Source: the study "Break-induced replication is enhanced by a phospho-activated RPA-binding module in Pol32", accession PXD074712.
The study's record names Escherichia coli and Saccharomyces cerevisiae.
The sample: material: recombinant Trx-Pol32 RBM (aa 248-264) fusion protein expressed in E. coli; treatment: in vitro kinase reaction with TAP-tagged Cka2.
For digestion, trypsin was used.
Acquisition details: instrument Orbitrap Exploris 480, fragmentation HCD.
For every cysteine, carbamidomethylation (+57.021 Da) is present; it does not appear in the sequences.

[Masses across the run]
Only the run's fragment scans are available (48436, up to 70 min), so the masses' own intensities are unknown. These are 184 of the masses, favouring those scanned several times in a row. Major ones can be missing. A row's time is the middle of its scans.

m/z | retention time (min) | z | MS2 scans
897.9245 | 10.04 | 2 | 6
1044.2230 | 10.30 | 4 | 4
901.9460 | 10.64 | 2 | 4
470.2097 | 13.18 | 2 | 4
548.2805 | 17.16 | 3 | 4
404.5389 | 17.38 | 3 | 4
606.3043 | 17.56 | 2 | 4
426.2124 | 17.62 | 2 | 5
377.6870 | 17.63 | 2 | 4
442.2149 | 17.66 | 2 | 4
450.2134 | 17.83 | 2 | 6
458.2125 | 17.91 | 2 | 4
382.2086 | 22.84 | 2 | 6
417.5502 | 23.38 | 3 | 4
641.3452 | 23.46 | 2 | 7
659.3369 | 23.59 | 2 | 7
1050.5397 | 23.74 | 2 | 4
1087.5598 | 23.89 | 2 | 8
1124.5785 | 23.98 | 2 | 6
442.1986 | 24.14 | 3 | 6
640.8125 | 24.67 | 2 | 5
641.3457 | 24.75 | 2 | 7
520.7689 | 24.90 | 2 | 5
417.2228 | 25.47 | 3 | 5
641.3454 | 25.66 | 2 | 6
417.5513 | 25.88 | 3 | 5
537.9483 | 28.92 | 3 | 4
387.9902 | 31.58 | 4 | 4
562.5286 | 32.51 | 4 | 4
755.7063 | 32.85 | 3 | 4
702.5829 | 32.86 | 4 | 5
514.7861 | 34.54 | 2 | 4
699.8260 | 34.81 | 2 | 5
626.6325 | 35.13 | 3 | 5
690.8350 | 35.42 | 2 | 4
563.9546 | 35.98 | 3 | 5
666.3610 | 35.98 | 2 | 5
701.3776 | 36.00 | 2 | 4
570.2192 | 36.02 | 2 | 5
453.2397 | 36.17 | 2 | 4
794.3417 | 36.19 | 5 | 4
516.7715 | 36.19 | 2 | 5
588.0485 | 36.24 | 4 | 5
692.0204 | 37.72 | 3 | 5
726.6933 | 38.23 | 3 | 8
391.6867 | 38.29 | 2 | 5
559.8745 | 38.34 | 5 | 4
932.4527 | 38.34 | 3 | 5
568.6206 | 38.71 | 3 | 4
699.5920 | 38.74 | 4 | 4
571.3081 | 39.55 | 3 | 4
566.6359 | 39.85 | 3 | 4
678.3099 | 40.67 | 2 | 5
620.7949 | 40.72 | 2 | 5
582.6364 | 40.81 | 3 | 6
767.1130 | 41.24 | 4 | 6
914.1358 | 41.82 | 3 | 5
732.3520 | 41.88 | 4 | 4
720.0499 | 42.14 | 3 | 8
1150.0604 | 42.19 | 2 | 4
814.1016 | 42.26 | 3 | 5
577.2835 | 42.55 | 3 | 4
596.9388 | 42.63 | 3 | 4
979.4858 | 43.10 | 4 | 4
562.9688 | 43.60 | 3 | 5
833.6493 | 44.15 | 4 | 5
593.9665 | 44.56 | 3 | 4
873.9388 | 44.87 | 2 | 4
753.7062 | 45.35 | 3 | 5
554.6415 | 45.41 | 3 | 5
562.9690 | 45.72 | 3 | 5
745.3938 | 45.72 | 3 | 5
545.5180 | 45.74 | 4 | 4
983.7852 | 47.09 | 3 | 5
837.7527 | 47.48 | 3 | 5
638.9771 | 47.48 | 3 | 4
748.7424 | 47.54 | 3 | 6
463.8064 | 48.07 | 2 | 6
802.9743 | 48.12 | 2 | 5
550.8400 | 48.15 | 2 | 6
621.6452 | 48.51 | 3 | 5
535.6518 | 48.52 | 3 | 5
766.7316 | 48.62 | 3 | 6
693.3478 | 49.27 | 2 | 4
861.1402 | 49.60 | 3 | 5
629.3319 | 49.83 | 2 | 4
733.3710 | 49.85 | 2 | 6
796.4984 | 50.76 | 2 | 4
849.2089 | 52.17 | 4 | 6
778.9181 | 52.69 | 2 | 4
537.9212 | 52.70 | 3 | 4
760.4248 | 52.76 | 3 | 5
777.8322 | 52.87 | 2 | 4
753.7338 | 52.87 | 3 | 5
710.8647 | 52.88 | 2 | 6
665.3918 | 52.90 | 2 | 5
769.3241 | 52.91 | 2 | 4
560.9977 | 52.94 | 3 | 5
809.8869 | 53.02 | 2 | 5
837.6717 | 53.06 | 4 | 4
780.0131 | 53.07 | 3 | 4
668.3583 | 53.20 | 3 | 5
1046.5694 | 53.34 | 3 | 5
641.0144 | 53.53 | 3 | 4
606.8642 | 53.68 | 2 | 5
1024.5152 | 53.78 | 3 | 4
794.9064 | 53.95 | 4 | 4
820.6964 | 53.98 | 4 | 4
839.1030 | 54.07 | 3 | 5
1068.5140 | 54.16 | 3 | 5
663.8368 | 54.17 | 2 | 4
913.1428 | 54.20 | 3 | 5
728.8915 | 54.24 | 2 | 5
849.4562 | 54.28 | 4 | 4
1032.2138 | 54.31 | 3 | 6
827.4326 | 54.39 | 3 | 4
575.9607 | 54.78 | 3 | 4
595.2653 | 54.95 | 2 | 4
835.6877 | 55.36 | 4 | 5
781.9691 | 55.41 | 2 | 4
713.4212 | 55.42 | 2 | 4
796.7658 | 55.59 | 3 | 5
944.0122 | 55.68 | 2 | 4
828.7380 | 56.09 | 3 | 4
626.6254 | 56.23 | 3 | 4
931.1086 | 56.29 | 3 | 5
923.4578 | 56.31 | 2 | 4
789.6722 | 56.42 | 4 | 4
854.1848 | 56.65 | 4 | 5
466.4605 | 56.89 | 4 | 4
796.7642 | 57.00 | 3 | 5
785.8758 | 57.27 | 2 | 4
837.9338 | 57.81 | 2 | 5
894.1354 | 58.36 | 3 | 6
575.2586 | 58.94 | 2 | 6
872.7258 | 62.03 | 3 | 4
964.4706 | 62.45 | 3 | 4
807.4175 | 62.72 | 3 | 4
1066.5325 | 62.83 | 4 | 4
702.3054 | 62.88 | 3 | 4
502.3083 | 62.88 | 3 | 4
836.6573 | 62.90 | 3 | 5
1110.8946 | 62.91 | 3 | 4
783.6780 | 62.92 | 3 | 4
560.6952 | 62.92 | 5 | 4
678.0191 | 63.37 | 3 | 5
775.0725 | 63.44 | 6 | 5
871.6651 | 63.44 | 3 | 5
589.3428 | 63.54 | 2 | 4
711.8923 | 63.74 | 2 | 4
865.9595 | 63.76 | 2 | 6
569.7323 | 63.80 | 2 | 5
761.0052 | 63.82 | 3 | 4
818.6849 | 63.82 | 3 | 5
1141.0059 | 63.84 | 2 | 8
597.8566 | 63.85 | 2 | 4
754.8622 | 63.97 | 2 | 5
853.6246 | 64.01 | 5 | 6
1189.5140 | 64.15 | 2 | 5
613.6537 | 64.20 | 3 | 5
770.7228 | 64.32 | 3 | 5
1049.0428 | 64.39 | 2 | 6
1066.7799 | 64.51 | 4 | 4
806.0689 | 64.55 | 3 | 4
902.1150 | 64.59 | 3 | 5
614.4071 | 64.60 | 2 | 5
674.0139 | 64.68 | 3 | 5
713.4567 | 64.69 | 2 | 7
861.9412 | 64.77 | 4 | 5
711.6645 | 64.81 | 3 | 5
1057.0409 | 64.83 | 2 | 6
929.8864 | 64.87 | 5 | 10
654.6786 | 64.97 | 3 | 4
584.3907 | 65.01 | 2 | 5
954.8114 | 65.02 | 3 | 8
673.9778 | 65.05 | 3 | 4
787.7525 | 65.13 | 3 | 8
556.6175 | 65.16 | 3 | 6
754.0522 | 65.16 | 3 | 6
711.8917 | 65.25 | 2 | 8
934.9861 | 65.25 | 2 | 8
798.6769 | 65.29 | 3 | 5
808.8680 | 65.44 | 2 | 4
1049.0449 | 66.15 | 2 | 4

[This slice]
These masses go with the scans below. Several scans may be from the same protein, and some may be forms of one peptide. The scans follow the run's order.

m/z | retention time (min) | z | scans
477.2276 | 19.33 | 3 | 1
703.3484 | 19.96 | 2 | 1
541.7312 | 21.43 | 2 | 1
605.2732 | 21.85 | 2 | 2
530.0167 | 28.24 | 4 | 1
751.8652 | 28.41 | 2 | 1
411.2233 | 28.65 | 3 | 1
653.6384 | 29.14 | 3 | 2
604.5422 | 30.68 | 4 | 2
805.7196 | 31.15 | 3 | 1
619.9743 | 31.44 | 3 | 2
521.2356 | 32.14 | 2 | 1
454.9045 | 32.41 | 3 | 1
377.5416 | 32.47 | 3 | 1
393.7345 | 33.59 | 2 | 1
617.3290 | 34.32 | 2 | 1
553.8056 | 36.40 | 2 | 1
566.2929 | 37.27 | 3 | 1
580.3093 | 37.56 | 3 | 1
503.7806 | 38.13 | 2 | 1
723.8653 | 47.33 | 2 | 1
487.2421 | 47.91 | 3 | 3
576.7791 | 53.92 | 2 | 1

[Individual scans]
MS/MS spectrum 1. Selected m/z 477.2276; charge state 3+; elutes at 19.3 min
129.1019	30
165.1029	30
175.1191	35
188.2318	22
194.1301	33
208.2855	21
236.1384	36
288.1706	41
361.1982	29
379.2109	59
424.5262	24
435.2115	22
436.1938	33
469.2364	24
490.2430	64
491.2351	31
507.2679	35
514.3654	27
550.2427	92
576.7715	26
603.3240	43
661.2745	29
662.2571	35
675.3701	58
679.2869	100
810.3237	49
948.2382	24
Ion assignments: 175.1191 (y1) | 361.1982 (b3-H2O) | 379.2109 (b3) | 436.1938 (y3) | 490.2430 (b4-NH3) | 507.2679 (b4) | 550.2427 (y4) | 603.3240 (b5-NH3) | 661.2745 (y5-H2O) | 662.2571 (y5-NH3) | 679.2869 (y5) | 810.3237 (y6)
Putative IDs:
1. QIHQLMENCTR [0.99]
Protein: DNA polymerase I (polA, P00582)

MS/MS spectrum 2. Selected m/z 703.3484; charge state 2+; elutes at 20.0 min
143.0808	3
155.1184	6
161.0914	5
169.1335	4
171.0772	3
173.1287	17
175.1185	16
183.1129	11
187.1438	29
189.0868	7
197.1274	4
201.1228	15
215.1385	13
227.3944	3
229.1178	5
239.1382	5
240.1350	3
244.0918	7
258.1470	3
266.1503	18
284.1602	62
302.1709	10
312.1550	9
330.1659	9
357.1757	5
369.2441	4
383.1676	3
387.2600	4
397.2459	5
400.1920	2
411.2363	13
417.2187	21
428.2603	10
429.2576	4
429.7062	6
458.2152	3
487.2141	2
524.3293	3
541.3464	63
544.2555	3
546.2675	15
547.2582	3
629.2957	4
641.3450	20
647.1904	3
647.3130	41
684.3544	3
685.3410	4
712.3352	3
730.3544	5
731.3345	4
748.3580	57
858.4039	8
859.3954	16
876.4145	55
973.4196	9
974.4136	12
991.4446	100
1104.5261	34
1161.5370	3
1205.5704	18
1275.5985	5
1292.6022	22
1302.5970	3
Ion assignments: 161.0914 (internal-ST-CO) | 171.0772 (internal-ST-H2O) | 173.1287 (a2) | 175.1185 (y1) | 183.1129 (b2-H2O) | 187.1438 (internal-TL-CO) | 189.0868 (internal-ST) | 197.1274 (internal-TL-H2O) | 201.1228 (b2) | 215.1385 (internal-TL) | 229.1178 (internal-LD) | 244.0918 (internal-DQ) | 284.1602 (b3-H2O) | 302.1709 (b3) | 312.1550 (internal-TLD-H2O) | 330.1659 (internal-TLD) | 357.1757 (internal-LDQ) | 397.2459 (b4-H2O) | 400.1920 (y3-NH3) | 417.2187 (y3) | 429.7062 (y7-H2O^2) | 487.2141 (y8-H2O^2) | 544.2555 (y9-NH3^2) | 546.2675 (y4) | 629.2957 (y5-H2O) | 647.3130 (y5) | 730.3544 (y6-H2O) | 731.3345 (y6-NH3) | 748.3580 (y6) | 858.4039 (y7-H2O) | 859.3954 (y7-NH3) | 876.4145 (y7) | 973.4196 (y8-H2O) | 974.4136 (y8-NH3) | 991.4446 (y8) | 1104.5261 (y9) | 1205.5704 (y10) | 1292.6022 (y11)
Putative IDs:
1. ISTLDQTTENQR [0.99]
Protein: Serine recombinase PinQ (pinQ, P77170) (or a close relative)

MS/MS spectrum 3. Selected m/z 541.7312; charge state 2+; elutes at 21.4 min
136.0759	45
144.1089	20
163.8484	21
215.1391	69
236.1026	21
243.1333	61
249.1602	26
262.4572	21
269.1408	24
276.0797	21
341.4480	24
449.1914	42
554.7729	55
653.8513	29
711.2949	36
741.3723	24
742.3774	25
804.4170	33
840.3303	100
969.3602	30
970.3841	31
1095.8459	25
Ion assignments: 215.1391 (a2) | 243.1333 (b2) | 449.1914 (y3) | 711.2949 (y5) | 840.3303 (y6) | 969.3602 (y7)
Putative IDs:
1. LEEFDNCR [0.99]
Protein: DNA helicase IV (helD, P15038)

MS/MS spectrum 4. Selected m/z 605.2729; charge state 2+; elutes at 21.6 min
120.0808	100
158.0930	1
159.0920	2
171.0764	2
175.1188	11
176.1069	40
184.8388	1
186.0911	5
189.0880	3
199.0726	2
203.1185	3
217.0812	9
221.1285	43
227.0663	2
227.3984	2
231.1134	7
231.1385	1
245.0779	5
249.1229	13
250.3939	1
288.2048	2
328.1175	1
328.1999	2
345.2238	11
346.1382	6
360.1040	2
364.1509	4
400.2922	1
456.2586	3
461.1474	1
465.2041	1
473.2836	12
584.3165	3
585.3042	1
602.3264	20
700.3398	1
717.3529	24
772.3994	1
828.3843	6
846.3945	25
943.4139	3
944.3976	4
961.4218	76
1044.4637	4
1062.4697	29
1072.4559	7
Ion assignments: 120.0808 (Imm-F) | 158.0930 (y1-NH3) | 175.1188 (y1) | 189.0880 (internal-TD-CO) | 199.0726 (internal-TD-H2O) | 217.0812 (internal-TD) | 221.1285 (a2) | 227.0663 (internal-DE-H2O) | 231.1134 (b2-H2O) | 245.0779 (internal-DE) | 249.1229 (b2) | 288.2048 (y2) | 328.1999 (y3-NH3) | 345.2238 (y3) | 346.1382 (b3-H2O) | 360.1040 (internal-DED) | 364.1509 (b3) | 456.2586 (y4-NH3) | 473.2836 (y4) | 584.3165 (y5-H2O) | 585.3042 (y5-NH3) | 602.3264 (y5) | 717.3529 (y6) | 828.3843 (y7-H2O) | 846.3945 (y7) | 943.4139 (y8-H2O) | 944.3976 (y8-NH3) | 961.4218 (y8) | 1044.4637 (y9-H2O) | 1062.4697 (y9)
Putative IDs:
1. FTDEDEQGLR [0.99]
Protein: Free methionine-R-sulfoxide reductase (msrC, P76270)

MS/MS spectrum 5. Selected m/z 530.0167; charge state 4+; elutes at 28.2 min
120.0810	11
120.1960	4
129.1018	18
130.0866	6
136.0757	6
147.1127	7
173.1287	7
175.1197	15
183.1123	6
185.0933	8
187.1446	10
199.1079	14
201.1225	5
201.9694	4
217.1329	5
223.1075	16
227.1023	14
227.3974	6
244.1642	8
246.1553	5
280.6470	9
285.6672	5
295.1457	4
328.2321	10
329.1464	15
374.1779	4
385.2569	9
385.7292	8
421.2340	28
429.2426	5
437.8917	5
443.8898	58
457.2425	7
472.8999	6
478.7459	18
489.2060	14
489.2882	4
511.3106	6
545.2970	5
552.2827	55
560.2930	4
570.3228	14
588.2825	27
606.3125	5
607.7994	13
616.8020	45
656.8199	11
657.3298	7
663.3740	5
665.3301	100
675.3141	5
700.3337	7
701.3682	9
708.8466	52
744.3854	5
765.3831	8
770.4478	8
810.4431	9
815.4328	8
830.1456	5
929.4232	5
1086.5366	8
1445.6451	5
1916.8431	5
Ion assignments: 120.0810 (Imm-F) | 173.1287 (internal-IS-CO) | 175.1197 (y1) | 183.1123 (internal-IS-H2O) | 185.0933 (internal-SP) | 199.1079 (internal-PE-CO) | 201.1225 (internal-IS) | 227.1023 (internal-PE) | 329.1464 (internal-NDV) | 385.2569 (y3) | 421.2340 (y7^2) | 443.8898 (y11^3) | 457.2425 (internal-KNDV) | 472.8999 (y12^3) | 478.7459 (y8^2) | 489.2060 (b4) | 552.2827 (y9^2) | 588.2825 (b5) | 607.7994 (y10-H2O^2) | 616.8020 (y10^2) | 656.8199 (y11-NH3^2) | 665.3301 (y11^2) | 700.3337 (y12-NH3^2) | 701.3682 (b6) | 708.8466 (y12^2) | 765.3831 (y13^2) | 1086.5366 (y9-NH3)
Putative IDs:
1. MKNDVISPEFDENGRPLR [0.99]
Protein: tRNA (guanine-N(7)-)-methyltransferase (trmB, P0A8I6)

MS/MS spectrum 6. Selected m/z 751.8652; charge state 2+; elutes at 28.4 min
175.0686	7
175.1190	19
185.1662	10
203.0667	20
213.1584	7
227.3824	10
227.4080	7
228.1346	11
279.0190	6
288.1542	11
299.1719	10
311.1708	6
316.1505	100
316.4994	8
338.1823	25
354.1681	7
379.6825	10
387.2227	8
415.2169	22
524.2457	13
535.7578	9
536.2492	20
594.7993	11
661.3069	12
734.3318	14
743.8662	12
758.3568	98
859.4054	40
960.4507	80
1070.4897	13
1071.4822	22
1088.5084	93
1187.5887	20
Ion assignments: 175.0686 (a2) | 175.1190 (y1) | 185.1662 (internal-LV-CO) | 203.0667 (b2) | 213.1584 (internal-LV) | 228.1346 (internal-VQ) | 288.1542 (a3) | 316.1505 (b3) | 338.1823 (y2) | 379.6825 (y6^2) | 387.2227 (a4) | 415.2169 (b4) | 524.2457 (y4) | 535.7578 (y9-H2O^2) | 536.2492 (y9-NH3^2) | 661.3069 (y5) | 758.3568 (y6) | 859.4054 (y7) | 960.4507 (y8) | 1071.4822 (y9-NH3) | 1088.5084 (y9) | 1187.5887 (y10)
Putative IDs:
1. SDLVQTTPHGEYR [0.99]
Protein: Arylamine N-acetyltransferase (nhoA, P77567)

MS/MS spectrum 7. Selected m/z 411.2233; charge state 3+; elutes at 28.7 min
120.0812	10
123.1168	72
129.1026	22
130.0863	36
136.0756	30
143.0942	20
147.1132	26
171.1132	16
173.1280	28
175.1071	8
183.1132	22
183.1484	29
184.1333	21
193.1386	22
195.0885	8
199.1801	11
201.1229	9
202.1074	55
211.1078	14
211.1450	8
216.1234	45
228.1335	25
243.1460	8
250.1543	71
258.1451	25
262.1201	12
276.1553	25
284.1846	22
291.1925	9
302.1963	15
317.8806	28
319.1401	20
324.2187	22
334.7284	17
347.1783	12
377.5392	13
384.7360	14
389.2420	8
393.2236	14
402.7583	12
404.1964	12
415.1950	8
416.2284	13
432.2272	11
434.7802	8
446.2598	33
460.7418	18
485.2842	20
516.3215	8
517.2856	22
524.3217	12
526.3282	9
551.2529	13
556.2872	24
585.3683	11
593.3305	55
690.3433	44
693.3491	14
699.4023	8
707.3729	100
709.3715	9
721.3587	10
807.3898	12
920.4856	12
Ion assignments: 120.0812 (Imm-F) | 136.0756 (Imm-Y) | 171.1132 (a2) | 347.1783 (y5^2) | 393.2236 (y3) | 404.1964 (y6^2) | 460.7418 (y7^2) | 517.2856 (y8^2) | 556.2872 (y4) | 693.3491 (y5) | 807.3898 (y6) | 920.4856 (y7)
Putative IDs:
1. TPILNHYFAR [0.90]
Protein: Arylamine N-acetyltransferase (nhoA, P77567)

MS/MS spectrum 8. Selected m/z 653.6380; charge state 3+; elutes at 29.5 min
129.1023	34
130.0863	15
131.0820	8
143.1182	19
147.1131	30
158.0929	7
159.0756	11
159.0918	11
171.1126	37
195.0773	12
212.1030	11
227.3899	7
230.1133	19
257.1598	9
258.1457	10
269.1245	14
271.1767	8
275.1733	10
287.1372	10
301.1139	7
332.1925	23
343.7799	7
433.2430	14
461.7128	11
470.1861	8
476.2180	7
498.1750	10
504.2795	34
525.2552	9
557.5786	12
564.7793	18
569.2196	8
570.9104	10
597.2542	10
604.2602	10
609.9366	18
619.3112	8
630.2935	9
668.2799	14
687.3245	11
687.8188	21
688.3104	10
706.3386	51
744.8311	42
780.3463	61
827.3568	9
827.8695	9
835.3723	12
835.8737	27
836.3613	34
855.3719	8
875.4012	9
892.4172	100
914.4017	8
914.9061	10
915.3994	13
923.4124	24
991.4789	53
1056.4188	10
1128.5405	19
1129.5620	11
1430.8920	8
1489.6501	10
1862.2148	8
Ion assignments: 129.1023 (y1-H2O) | 130.0863 (y1-NH3) | 131.0820 (internal-GT-CO) | 143.1182 (a2) | 147.1131 (y1) | 159.0756 (internal-GT) | 159.0918 (Imm-W) | 171.1126 (b2) | 212.1030 (internal-TQ-H2O) | 230.1133 (internal-TQ) | 257.1598 (y2-H2O) | 258.1457 (y2-NH3) | 269.1245 (internal-GTQ-H2O) | 275.1733 (y2) | 287.1372 (internal-GTQ) | 301.1139 (internal-AN(deam)N) | 332.1925 (y3) | 433.2430 (y4) | 498.1750 (internal-N(deam)NMH) | 504.2795 (y5) | 525.2552 (b10-H2O^2) | 564.7793 (y10^2) | 619.3112 (y6) | 630.2935 (y11^2) | 687.3245 (y12^2) | 706.3386 (y7) | 744.8311 (y13^2) | 780.3463 (y14^2) | 835.3723 (y15-H2O^2) | 835.8737 (y15-NH3^2) | 875.4012 (y8-NH3) | 892.4172 (y8) | 914.4017 (y17-H2O^2) | 914.9061 (y17-NH3^2) | 923.4124 (y17^2) | 991.4789 (y9) | 1128.5405 (y10)
Putative IDs:
1. LGTQAN(deam)NMHVWSDATGQK [0.55]
2. LGTQANN(deam)MHVWSDATGQK [0.45]
Protein: Inner membrane lipoprotein DcrB (dcrB, P0AEE1)

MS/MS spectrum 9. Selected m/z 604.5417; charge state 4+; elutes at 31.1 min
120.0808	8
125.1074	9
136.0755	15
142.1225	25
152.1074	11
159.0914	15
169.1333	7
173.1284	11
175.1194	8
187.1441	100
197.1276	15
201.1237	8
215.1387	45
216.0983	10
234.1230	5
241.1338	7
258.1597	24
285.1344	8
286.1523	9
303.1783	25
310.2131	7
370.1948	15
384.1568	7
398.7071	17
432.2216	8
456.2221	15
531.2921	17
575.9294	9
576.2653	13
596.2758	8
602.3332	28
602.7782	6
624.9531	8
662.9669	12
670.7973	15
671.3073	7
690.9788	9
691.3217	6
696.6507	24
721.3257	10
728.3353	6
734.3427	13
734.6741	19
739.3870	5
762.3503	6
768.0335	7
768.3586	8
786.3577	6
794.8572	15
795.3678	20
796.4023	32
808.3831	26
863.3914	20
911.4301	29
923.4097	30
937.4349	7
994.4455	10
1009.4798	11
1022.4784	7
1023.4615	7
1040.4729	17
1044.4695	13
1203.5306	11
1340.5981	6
Ion assignments: 120.0808 (Imm-F) | 136.0755 (Imm-Y) | 175.1194 (y1) | 187.1441 (a2) | 197.1276 (b2-H2O) | 215.1387 (b2) | 216.0983 (internal-TN) | 285.1344 (internal-FH) | 286.1523 (y2-NH3) | 303.1783 (y2) | 310.2131 (b3-H2O) | 370.1948 (y6^2) | 398.7071 (y7^2) | 432.2216 (y3) | 456.2221 (y8^2) | 531.2921 (y4) | 575.9294 (y14^3) | 576.2653 (y14^3 isotope) | 602.3332 (y5) | 624.9531 (y15^3) | 662.9669 (y16^3) | 670.7973 (y11^2) | 696.6507 (y17^3) | 721.3257 (y12^2) | 734.3427 (y18^3) | 734.6741 (y18^3 isotope) | 739.3870 (y6) | 768.0335 (y19^3) | 786.3577 (y13-NH3^2) | 794.8572 (y13^2) | 796.4023 (y7) | 863.3914 (y14^2) | 911.4301 (y8) | 1022.4784 (y9-H2O) | 1023.4615 (y9-NH3) | 1040.4729 (y9) | 1044.4695 (y17^2) | 1203.5306 (y10) | 1340.5981 (y11)
Putative IDs:
1. LTLTNFHFTHYEN(deam)GHAVEQR [0.99]
Protein: Arylamine N-acetyltransferase (nhoA, P77567)

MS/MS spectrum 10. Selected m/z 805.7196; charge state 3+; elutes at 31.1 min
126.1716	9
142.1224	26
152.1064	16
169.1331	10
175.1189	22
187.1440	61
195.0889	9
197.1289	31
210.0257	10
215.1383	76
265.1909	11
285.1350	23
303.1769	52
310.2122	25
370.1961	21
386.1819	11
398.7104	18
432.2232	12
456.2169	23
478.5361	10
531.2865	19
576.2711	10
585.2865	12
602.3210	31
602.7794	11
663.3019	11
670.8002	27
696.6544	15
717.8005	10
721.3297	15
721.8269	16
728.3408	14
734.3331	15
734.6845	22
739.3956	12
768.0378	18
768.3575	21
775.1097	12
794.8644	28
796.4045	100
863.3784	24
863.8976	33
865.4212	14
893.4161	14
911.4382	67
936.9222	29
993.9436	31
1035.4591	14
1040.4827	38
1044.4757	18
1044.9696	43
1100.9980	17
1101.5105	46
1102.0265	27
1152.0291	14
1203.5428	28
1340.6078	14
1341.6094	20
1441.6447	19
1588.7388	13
The same neutral mass as scan 9, in a different charge state and at about the same time. Shared peaks include that scan's y9, y10, y11, y11^2, y12^2, y13^2, y14^2 and y17^2.
Ion assignments: 175.1189 (y1) | 187.1440 (a2) | 195.0889 (internal-GH) | 197.1289 (b2-H2O) | 215.1383 (b2) | 285.1350 (internal-FH) | 303.1769 (y2) | 310.2122 (b3-H2O) | 370.1961 (y6^2) | 386.1819 (internal-HFT) | 398.7104 (y7^2) | 432.2232 (y3) | 456.2169 (y8^2) | 531.2865 (y4) | 602.3210 (y5) | 670.8002 (y11^2) | 721.3297 (y12^2) | 721.8269 (y12^2 isotope) | 739.3956 (y6) | 794.8644 (y13^2) | 796.4045 (y7) | 863.3784 (y14^2) | 893.4161 (y8-H2O) | 911.4382 (y8) | 936.9222 (y15^2) | 993.9436 (y16^2) | 1035.4591 (y17-H2O^2) | 1040.4827 (y9) | 1044.4757 (y17^2) | 1044.9696 (y17^2 isotope) | 1100.9980 (y18^2) | 1203.5428 (y10) | 1340.6078 (y11) | 1341.6094 (y11 isotope) | 1441.6447 (y12) | 1588.7388 (y13)
Putative IDs:
1. LTLTNFHFTHYEN(deam)GHAVEQR [0.99]
Protein: Arylamine N-acetyltransferase (nhoA, P77567)

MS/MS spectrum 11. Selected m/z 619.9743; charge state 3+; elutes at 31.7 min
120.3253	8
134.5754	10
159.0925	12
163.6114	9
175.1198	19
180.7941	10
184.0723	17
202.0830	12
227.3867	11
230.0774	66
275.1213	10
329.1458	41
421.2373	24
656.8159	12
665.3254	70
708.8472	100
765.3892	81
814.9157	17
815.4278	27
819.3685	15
Compared with scan 5, the neutral mass is about 259.14 Da lighter. Recurring here: scan 5's y1, y7^2, y11^2, y12^2 and y13^2. Moved by the same mass: that scan's b5 to 329.1458 (b3 here).
Ion assignments: 175.1198 (y1) | 202.0830 (a2) | 230.0774 (b2) | 329.1458 (b3) | 421.2373 (y7^2) | 656.8159 (y11-NH3^2) | 665.3254 (y11^2) | 708.8472 (y12^2) | 765.3892 (y13^2) | 814.9157 (y14^2)
Putative IDs:
1. NDVISPEFDENGRPLR [0.90]
Protein: tRNA (guanine-N(7)-)-methyltransferase (trmB, P0A8I6)

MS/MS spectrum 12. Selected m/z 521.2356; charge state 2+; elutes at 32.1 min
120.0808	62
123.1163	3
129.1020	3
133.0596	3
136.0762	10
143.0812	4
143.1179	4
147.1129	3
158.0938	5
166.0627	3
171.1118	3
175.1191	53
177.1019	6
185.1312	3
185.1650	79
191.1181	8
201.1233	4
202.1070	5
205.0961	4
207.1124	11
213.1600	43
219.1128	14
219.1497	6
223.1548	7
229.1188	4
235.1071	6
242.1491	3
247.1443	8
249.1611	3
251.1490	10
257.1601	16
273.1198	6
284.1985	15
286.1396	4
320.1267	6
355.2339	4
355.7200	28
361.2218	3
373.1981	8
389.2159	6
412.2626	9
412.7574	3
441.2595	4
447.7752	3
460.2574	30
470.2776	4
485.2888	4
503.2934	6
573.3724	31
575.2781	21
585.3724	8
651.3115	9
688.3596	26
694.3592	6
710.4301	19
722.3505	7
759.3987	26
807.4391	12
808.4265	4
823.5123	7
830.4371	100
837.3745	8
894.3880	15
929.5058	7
Ion assignments: 120.0808 (Imm-F) | 158.0938 (y1-NH3) | 175.1191 (y1) | 177.1019 (a2) | 205.0961 (b2) | 273.1198 (y2-NH3) | 320.1267 (b3) | 389.2159 (y3) | 651.3115 (y5) | 722.3505 (y6) | 837.3745 (y7) | 894.3880 (y8)
Putative IDs:
1. FGDAFDVDR [0.99]
Protein: Large ribosomal subunit protein uL1A (RPL1A, P0CX43, Saccharomyces cerevisiae)

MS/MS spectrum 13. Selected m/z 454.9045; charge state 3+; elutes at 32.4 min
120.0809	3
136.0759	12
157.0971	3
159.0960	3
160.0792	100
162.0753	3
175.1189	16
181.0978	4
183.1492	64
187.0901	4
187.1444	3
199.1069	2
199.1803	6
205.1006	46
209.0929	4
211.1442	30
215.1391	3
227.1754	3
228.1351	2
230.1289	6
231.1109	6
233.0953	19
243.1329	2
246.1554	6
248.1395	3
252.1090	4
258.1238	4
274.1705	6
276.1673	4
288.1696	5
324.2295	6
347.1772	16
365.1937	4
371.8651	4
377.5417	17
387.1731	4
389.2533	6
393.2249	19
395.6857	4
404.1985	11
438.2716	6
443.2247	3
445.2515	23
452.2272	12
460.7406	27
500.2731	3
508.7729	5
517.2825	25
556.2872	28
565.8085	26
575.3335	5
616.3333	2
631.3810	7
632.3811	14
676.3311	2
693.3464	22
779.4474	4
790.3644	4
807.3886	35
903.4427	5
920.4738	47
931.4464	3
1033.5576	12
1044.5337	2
Compared with scan 7, the neutral mass is about 131.04 Da heavier. Shared peaks include scan 7's y4, y5, y5^2, y6, y6^2, y7, y7^2 and y8^2.
Ion assignments: 120.0809 (Imm-F) | 136.0759 (Imm-Y) | 175.1189 (y1) | 181.0978 (internal-TP-H2O) | 183.1492 (internal-PI-CO) | 199.1069 (internal-TP) | 199.1803 (internal-IL-CO) | 205.1006 (a2) | 211.1442 (internal-PI) | 227.1754 (internal-IL) | 228.1351 (internal-LN) | 233.0953 (b2) | 246.1554 (y2) | 252.1090 (internal-NH) | 324.2295 (internal-PIL) | 347.1772 (y5^2) | 365.1937 (internal-LNH) | 377.5417 (y9^3) | 393.2249 (y3) | 395.6857 (y6-NH3^2) | 404.1985 (y6^2) | 438.2716 (internal-PILN) | 452.2272 (y7-NH3^2) | 460.7406 (y7^2) | 508.7729 (y8-NH3^2) | 517.2825 (y8^2) | 556.2872 (y4) | 565.8085 (y9^2) | 575.3335 (internal-PILNH) | 616.3333 (y10^2) | 693.3464 (y5) | 790.3644 (y6-NH3) | 807.3886 (y6) | 903.4427 (y7-NH3) | 920.4738 (y7) | 1033.5576 (y8)
Putative IDs:
1. MTPILNHYFAR [0.99]
Protein: Arylamine N-acetyltransferase (nhoA, P77567)

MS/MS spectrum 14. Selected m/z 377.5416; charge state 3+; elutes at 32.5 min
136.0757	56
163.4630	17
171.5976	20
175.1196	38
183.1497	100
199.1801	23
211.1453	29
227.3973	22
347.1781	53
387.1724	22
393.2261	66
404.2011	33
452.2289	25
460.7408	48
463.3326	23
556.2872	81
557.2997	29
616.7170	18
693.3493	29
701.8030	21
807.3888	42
Relative to scan 7, the neutral mass is about 101.05 Da lighter. The peaks in common include that scan's y3, y4, y5, y5^2, y6, y6^2 and y7^2.
Ion assignments: 136.0757 (Imm-Y) | 175.1196 (y1) | 183.1497 (a2) | 211.1453 (b2) | 347.1781 (y5^2) | 393.2261 (y3) | 404.2011 (y6^2) | 452.2289 (y7-NH3^2) | 460.7408 (y7^2) | 556.2872 (y4) | 693.3493 (y5) | 807.3888 (y6)
Putative IDs:
1. PILNHYFAR [0.99]
Protein: Arylamine N-acetyltransferase (nhoA, P77567)

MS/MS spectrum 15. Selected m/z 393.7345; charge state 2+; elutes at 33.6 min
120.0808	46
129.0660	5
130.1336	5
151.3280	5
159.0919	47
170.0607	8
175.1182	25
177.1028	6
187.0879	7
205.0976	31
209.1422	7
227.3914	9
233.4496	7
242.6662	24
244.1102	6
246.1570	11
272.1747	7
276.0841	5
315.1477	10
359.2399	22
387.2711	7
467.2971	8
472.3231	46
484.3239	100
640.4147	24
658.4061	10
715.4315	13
Ion assignments: 129.0660 (b2) | 159.0919 (Imm-W) | 175.1182 (y1) | 246.1570 (y2) | 315.1477 (b3) | 359.2399 (y3) | 472.3231 (y4) | 658.4061 (y5) | 715.4315 (y6)
Putative IDs:
1. AGWLLAR [0.99]
Protein: DNA helicase IV (helD, P15038)

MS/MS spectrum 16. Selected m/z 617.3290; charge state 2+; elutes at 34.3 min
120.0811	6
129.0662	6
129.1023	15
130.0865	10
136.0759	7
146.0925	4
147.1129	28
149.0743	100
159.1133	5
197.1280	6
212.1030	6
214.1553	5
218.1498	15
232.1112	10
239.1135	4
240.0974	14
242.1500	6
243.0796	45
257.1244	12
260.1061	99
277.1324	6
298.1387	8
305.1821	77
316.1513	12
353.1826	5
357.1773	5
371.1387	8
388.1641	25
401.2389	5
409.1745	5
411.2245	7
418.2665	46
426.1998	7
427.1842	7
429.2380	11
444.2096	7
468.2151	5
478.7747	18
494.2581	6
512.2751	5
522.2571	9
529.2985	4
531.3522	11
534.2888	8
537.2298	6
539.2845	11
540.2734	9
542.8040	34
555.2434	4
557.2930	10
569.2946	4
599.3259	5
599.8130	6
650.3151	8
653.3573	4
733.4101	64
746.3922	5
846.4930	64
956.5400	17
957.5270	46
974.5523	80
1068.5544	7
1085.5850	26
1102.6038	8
Ion assignments: 129.1023 (y1-H2O) | 130.0865 (y1-NH3) | 147.1129 (y1) | 214.1553 (internal-QL-CO) | 218.1498 (y2) | 232.1112 (a2) | 242.1500 (internal-QL) | 243.0796 (b2-NH3) | 257.1244 (internal-QQ) | 260.1061 (b2) | 298.1387 (internal-LDS-H2O) | 305.1821 (y3) | 316.1513 (internal-LDS) | 357.1773 (internal-QLD) | 371.1387 (b3-NH3) | 388.1641 (b3) | 401.2389 (y4-NH3) | 418.2665 (y4) | 429.2380 (internal-LDSI) | 444.2096 (internal-QLDS) | 478.7747 (y9-H2O^2) | 531.3522 (y5) | 542.8040 (y10-H2O^2) | 733.4101 (y7) | 846.4930 (y8) | 956.5400 (y9-H2O) | 957.5270 (y9-NH3) | 974.5523 (y9) | 1085.5850 (y10-NH3) | 1102.6038 (y10)
Putative IDs:
1. MQQLDSIISAK [0.99]
Protein: Inner membrane lipoprotein DcrB (dcrB, P0AEE1)

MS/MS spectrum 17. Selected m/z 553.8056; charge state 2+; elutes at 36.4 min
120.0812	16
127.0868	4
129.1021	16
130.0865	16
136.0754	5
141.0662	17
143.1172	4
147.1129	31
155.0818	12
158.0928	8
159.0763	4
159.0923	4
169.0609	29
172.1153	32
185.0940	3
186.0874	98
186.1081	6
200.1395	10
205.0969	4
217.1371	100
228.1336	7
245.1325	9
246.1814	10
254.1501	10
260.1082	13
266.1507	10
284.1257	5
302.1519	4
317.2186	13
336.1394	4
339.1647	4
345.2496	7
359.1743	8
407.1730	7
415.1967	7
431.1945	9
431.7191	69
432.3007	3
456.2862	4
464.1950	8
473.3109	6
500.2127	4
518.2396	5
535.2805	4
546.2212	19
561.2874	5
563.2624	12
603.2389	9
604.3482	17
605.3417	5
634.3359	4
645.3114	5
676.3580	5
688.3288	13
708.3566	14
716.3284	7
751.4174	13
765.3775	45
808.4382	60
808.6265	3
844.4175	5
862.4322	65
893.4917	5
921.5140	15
Ion assignments: 120.0812 (Imm-F) | 129.1021 (y1-H2O) | 130.0865 (y1-NH3) | 147.1129 (y1) | 158.0928 (a2) | 169.0609 (b2-NH3) | 186.0874 (b2) | 246.1814 (y2) | 336.1394 (internal-GFM) | 339.1647 (b4-NH3) | 345.2496 (y3) | 359.1743 (internal-MQV) | 407.1730 (internal-FMQ) | 456.2862 (y4-NH3) | 464.1950 (internal-GFMQ) | 473.3109 (y4) | 604.3482 (y5) | 751.4174 (y6) | 808.4382 (y7)
Putative IDs:
1. ANIGFMQVVK [0.99]
Protein: Diaminopimelate epimerase (dapF, P0A6K2)
Likely interfering peptide: MIPGFEDGIK, charge 2, m/z 553.78; its peaks: 245.1325 (b2) | 317.2186 (y3) | 561.2874 (y5) | 708.3566 (y6) | 765.3775 (y7) | 862.4322 (y8)

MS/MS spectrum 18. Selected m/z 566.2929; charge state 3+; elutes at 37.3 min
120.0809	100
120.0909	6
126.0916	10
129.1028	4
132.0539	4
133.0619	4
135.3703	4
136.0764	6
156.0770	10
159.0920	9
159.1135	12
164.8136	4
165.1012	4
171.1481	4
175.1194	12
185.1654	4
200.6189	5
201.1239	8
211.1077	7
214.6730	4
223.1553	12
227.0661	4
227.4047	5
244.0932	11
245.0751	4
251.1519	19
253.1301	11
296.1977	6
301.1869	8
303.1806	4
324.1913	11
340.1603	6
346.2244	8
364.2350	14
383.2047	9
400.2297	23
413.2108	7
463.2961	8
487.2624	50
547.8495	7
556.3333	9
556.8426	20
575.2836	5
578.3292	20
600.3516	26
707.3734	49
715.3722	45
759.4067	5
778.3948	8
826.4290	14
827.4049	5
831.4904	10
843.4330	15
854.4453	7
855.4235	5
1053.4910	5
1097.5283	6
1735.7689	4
Ion assignments: 120.0809 (Imm-F) | 175.1194 (y1) | 200.6189 (y3^2) | 201.1239 (internal-IS) | 223.1553 (a2) | 227.0661 (internal-DE-H2O) | 244.0932 (internal-QD) | 245.0751 (internal-DE) | 251.1519 (b2) | 303.1806 (y2) | 346.2244 (b3-H2O) | 364.2350 (b3) | 383.2047 (y3-NH3) | 400.2297 (y3) | 413.2108 (y7-H2O^2) | 463.2961 (b4) | 487.2624 (y4) | 578.3292 (b5) | 600.3516 (y5) | 707.3734 (b6) | 715.3722 (y6) | 843.4330 (y7) | 854.4453 (b7) | 1097.5283 (b9)
Putative IDs:
1. HILVDEFQDISPQR [0.99]
Protein: DNA helicase IV (helD, P15038)

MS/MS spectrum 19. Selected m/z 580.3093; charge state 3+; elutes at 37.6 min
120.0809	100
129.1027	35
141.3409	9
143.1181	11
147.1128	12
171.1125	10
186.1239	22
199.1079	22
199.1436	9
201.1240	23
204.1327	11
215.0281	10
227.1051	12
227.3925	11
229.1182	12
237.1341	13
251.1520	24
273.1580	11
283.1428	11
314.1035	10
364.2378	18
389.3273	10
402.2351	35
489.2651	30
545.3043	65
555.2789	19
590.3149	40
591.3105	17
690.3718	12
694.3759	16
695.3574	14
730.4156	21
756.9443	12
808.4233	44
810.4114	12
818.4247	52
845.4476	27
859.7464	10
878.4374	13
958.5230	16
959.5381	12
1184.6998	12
Ion assignments: 129.1027 (y1-H2O) | 147.1128 (y1) | 186.1239 (y2-H2O) | 204.1327 (y2) | 237.1341 (b2) | 402.2351 (y4) | 489.2651 (y5) | 590.3149 (y6) | 694.3759 (b6) | 808.4233 (b8) | 818.4247 (y8)
Putative IDs:
1. VHCLALGGIDLTSPTGK [0.99]
Protein: Serine recombinase PinQ (pinQ, P77170) (or a close relative)

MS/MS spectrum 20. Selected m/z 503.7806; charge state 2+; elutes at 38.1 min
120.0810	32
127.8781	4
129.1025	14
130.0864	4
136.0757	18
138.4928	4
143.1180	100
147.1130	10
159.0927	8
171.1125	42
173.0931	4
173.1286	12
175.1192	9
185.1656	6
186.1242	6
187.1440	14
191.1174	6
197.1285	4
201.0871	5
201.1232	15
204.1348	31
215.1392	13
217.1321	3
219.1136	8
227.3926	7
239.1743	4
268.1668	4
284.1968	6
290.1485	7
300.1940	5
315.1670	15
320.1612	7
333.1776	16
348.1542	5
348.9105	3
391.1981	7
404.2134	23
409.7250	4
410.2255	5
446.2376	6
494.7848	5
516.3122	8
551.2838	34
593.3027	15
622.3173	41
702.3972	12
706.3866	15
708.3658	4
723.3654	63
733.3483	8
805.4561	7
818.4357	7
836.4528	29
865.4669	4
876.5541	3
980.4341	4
Ion assignments: 120.0810 (Imm-F) | 129.1025 (y1-H2O) | 130.0864 (y1-NH3) | 143.1180 (a2) | 147.1130 (y1) | 171.1125 (b2) | 173.0931 (internal-TA) | 186.1242 (y2-H2O) | 187.1440 (internal-LT-CO) | 191.1174 (internal-AF-CO) | 197.1285 (internal-LT-H2O) | 201.0871 (internal-AE) | 204.1348 (y2) | 215.1392 (internal-LT) | 219.1136 (internal-AF) | 284.1968 (b3) | 290.1485 (internal-AFA) | 315.1670 (y3-H2O) | 320.1612 (internal-TAF) | 333.1776 (y3) | 348.1542 (internal-FAE) | 391.1981 (internal-TAFA) | 404.2134 (y4) | 409.7250 (y8-H2O^2) | 551.2838 (y5) | 622.3173 (y6) | 723.3654 (y7) | 818.4357 (y8-H2O) | 836.4528 (y8)
Putative IDs:
1. GLLTAFAEGK [0.99]
Protein: DNA polymerase I (polA, P00582)

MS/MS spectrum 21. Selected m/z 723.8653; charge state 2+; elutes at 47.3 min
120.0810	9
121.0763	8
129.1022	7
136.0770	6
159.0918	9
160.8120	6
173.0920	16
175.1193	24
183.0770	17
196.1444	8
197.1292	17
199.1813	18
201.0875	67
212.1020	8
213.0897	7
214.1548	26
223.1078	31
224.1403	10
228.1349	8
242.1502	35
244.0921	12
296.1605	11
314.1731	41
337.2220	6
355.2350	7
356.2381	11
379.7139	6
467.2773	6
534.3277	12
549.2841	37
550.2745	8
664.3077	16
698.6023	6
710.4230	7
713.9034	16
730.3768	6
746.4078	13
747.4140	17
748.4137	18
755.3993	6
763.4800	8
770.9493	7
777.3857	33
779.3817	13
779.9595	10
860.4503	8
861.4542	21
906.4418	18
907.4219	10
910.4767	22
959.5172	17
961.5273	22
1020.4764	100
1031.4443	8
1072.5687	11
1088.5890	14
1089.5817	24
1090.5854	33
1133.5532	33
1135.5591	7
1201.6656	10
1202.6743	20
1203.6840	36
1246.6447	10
Ion assignments: 173.0920 (a2) | 175.1193 (y1) | 183.0770 (b2-H2O) | 201.0875 (b2) | 296.1605 (b3-H2O) | 314.1731 (b3) | 549.2841 (y5) | 664.3077 (y6) | 777.3857 (y7) | 906.4418 (y8) | 1020.4764 (y9) | 1133.5532 (y10) | 1246.6447 (y11)
Putative IDs:
1. EALINELDAMTAR [0.99]
Protein: Putative dehydratase subunit YjiM (yjiM, P39384)

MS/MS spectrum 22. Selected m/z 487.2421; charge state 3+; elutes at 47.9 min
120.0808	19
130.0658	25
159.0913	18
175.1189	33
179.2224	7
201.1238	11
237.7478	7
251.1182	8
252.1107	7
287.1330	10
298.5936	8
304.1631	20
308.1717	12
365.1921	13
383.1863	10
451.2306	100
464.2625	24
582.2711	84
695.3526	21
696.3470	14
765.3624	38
Ion assignments: 120.0808 (Imm-F) | 159.0913 (Imm-W) | 175.1189 (y1) | 252.1107 (internal-GHG) | 287.1330 (y2-NH3) | 304.1631 (y2) | 308.1717 (b3) | 365.1921 (b4) | 383.1863 (b7^2) | 451.2306 (y3) | 464.2625 (b5) | 582.2711 (y4) | 695.3526 (y5) | 765.3624 (b7)
Putative IDs:
1. LGHGVWDLMFER [0.99]
Protein: tRNA (guanine-N(7)-)-methyltransferase (trmB, P0A8I6)

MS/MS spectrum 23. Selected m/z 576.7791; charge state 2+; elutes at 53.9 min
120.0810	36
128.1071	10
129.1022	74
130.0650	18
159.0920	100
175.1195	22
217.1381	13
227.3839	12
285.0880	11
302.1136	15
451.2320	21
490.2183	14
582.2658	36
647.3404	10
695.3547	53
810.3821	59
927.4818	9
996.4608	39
Compared with scan 22, the neutral mass is about 307.16 Da lighter. Recurring here: that scan's y1, y3, y4 and y5.
Ion assignments: 120.0810 (Imm-F) | 129.1022 (a2) | 159.0920 (Imm-W) | 175.1195 (y1) | 302.1136 (internal-WD) | 451.2320 (y3) | 490.2183 (y7-NH3^2) | 582.2658 (y4) | 695.3547 (y5) | 810.3821 (y6) | 996.4608 (y7)
Putative IDs:
1. GVWDLMFER [0.99]
Protein: tRNA (guanine-N(7)-)-methyltransferase (trmB, P0A8I6)

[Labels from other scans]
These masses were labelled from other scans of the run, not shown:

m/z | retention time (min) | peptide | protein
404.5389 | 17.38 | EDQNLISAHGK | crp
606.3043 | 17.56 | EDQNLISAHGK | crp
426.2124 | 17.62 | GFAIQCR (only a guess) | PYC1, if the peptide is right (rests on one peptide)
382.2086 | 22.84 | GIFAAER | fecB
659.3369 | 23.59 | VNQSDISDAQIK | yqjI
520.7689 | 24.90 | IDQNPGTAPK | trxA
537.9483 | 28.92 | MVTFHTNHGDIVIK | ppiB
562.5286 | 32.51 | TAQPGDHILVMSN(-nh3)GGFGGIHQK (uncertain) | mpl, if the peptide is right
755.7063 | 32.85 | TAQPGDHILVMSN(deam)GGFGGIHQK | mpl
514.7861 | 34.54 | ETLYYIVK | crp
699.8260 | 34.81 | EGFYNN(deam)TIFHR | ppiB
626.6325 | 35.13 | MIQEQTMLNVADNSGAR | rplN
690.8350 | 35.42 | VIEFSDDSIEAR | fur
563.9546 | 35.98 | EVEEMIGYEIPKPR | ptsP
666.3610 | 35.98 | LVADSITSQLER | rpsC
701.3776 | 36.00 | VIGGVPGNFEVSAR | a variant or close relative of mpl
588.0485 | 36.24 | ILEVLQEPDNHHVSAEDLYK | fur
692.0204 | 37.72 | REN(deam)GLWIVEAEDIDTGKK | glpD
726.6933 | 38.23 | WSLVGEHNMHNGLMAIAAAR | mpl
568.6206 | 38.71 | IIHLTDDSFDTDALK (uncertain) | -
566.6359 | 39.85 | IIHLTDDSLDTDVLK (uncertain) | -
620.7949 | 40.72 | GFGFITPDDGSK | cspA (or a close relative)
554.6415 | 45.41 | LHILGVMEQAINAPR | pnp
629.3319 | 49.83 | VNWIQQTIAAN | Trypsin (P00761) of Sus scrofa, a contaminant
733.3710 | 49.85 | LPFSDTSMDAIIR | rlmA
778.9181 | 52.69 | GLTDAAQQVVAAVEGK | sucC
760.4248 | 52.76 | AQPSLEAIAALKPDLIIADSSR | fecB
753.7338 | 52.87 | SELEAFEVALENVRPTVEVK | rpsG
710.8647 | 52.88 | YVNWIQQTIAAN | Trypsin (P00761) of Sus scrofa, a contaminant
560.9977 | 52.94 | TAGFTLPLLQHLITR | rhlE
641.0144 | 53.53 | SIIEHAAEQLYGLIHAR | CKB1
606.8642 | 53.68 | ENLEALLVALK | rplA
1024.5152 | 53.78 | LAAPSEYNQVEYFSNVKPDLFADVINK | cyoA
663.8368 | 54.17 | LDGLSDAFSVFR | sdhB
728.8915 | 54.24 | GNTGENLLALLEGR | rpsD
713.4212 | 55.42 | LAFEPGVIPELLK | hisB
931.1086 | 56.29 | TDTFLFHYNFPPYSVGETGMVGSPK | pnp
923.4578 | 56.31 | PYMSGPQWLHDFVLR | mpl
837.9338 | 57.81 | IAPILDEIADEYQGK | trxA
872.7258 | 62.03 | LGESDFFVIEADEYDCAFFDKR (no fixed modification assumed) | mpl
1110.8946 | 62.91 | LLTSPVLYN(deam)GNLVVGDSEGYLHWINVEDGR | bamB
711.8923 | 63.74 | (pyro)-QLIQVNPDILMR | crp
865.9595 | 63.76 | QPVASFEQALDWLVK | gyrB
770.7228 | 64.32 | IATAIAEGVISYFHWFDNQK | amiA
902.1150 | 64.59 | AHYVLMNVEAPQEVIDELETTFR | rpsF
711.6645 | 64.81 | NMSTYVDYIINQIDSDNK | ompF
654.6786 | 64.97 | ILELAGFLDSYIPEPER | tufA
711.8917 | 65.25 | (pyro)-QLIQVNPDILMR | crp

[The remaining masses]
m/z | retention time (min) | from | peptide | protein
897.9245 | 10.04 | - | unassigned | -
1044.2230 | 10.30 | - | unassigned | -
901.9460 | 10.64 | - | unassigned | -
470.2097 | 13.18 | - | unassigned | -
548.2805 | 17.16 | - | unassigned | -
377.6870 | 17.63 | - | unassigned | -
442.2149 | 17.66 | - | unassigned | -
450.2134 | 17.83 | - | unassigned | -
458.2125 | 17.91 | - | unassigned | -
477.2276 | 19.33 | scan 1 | QIHQLMENCTR | polA
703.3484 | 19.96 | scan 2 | ISTLDQTTENQR | pinQ (or a close relative)
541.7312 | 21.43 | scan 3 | LEEFDNCR | helD
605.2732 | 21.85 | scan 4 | FTDEDEQGLR | msrC
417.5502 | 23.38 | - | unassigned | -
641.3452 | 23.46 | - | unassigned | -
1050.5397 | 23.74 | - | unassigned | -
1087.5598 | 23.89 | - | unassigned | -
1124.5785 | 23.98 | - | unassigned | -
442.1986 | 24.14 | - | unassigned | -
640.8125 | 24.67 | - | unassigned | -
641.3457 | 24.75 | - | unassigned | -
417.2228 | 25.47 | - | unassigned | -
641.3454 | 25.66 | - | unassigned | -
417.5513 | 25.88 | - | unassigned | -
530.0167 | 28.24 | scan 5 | MKNDVISPEFDENGRPLR | trmB
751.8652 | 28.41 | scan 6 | SDLVQTTPHGEYR | nhoA
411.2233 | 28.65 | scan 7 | TPILNHYFAR | nhoA
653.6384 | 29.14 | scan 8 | LGTQAN(deam)NMHVWSDATGQK (site uncertain) | dcrB
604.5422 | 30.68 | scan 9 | LTLTNFHFTHYEN(deam)GHAVEQR | nhoA
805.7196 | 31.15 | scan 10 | LTLTNFHFTHYEN(deam)GHAVEQR | nhoA
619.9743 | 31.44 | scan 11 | NDVISPEFDENGRPLR | trmB
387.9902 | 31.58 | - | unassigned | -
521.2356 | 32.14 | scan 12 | FGDAFDVDR | RPL1A
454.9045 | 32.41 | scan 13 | MTPILNHYFAR | nhoA
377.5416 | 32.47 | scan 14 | PILNHYFAR | nhoA
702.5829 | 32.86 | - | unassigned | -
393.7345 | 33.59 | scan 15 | AGWLLAR | helD
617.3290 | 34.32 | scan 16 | MQQLDSIISAK | dcrB
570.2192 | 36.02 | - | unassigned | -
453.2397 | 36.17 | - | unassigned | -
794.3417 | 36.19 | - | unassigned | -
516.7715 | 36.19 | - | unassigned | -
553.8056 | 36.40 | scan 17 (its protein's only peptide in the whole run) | ANIGFMQVVK | dapF (rests on one peptide)
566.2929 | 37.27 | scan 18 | HILVDEFQDISPQR | helD
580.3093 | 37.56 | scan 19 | VHCLALGGIDLTSPTGK | pinQ (or a close relative)
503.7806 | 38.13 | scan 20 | GLLTAFAEGK | polA
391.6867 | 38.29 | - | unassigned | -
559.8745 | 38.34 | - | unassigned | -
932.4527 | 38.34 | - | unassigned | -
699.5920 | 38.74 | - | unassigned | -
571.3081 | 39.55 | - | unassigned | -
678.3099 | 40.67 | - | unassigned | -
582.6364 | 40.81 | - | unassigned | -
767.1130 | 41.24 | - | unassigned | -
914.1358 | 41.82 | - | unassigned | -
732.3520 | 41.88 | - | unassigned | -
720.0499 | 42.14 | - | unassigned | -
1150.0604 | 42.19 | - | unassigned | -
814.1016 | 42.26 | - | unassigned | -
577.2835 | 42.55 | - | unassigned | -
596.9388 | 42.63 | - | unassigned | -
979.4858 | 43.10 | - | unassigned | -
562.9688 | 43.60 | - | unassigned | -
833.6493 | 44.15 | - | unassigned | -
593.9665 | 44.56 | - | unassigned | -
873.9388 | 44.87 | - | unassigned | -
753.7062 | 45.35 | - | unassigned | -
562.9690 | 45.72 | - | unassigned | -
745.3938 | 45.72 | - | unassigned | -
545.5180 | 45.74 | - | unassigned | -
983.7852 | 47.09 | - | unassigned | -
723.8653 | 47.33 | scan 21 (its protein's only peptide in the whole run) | EALINELDAMTAR | yjiM (rests on one peptide)
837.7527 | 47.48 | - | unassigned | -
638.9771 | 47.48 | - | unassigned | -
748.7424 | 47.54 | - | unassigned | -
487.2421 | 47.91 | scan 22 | LGHGVWDLMFER | trmB
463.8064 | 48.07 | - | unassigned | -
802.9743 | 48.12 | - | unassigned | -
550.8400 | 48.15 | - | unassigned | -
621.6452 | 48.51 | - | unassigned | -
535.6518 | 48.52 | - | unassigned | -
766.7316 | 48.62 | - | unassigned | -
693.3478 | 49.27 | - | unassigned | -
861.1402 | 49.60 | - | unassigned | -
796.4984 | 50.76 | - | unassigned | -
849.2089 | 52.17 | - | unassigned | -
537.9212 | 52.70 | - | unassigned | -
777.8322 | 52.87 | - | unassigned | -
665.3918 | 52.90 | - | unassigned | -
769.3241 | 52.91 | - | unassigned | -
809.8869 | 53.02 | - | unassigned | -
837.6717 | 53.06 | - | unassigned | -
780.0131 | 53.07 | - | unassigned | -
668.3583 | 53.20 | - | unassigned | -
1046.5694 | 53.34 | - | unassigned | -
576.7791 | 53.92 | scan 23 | GVWDLMFER | trmB
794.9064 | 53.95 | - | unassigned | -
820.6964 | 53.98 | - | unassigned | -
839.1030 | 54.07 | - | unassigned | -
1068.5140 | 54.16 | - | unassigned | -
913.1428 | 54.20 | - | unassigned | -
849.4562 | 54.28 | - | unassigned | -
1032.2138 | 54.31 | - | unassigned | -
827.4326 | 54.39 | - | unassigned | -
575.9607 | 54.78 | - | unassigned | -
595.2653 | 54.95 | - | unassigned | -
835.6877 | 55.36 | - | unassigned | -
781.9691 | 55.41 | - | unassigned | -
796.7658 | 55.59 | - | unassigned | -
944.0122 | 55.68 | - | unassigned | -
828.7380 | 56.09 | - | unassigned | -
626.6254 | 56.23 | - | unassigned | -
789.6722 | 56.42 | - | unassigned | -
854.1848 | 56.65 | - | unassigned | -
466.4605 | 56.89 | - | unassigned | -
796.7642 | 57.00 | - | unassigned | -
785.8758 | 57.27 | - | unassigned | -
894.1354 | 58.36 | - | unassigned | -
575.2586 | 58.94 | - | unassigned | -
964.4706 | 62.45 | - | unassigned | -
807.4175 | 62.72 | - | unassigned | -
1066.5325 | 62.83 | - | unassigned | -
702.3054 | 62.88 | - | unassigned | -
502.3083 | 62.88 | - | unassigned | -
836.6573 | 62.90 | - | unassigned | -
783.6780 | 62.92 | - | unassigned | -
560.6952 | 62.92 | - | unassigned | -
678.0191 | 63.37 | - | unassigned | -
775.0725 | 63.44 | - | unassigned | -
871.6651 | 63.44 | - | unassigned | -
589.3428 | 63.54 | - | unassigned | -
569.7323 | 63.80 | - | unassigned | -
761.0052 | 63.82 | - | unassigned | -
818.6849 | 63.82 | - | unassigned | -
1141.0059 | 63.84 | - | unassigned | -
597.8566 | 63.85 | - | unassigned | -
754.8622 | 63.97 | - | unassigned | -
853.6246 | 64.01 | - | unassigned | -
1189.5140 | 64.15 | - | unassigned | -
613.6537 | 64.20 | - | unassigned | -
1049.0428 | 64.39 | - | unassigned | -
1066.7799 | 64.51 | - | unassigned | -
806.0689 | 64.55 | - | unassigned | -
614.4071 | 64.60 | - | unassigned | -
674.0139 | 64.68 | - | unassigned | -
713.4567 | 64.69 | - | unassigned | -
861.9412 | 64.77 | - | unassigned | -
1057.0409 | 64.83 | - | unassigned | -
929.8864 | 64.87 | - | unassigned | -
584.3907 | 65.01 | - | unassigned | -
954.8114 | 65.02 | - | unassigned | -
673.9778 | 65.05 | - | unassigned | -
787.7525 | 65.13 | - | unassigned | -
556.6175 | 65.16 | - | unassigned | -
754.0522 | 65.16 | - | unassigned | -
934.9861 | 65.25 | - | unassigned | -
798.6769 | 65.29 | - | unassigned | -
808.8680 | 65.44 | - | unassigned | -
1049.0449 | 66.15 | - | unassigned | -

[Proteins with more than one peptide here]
- Scans 1 and 20: 2 peptides of DNA polymerase I (polA, P00582). These scans cover residues 722-731 and 899-909 of its 928 residues.
- Scans 2 and 19: 2 peptides of Serine recombinase PinQ (pinQ, P77170). These scans cover residues 10-21 and 95-111 of its 196 residues. Each could also come from a close relative.
- Scans 3, 15 and 18: 3 peptides of DNA helicase IV (helD, P15038). These scans cover residues 146-153, 230-236 and 433-446 of its 684 residues.
- Scans 5, 11, 22 and 23: 4 peptides of tRNA (guanine-N(7)-)-methyltransferase (trmB, P0A8I6). These scans cover residues 1-18 and 226-237 of its 239 residues.
- Scans 6, 7, 9, 10, 13 and 14: 5 peptides of Arylamine N-acetyltransferase (nhoA, P77567). These scans cover residues 1-11, 138-150 and 215-234 of its 281 residues.
- Scans 8 and 16: 2 peptides of Inner membrane lipoprotein DcrB (dcrB, P0AEE1). These scans cover residues 65-82 and 129-139 of its 185 residues.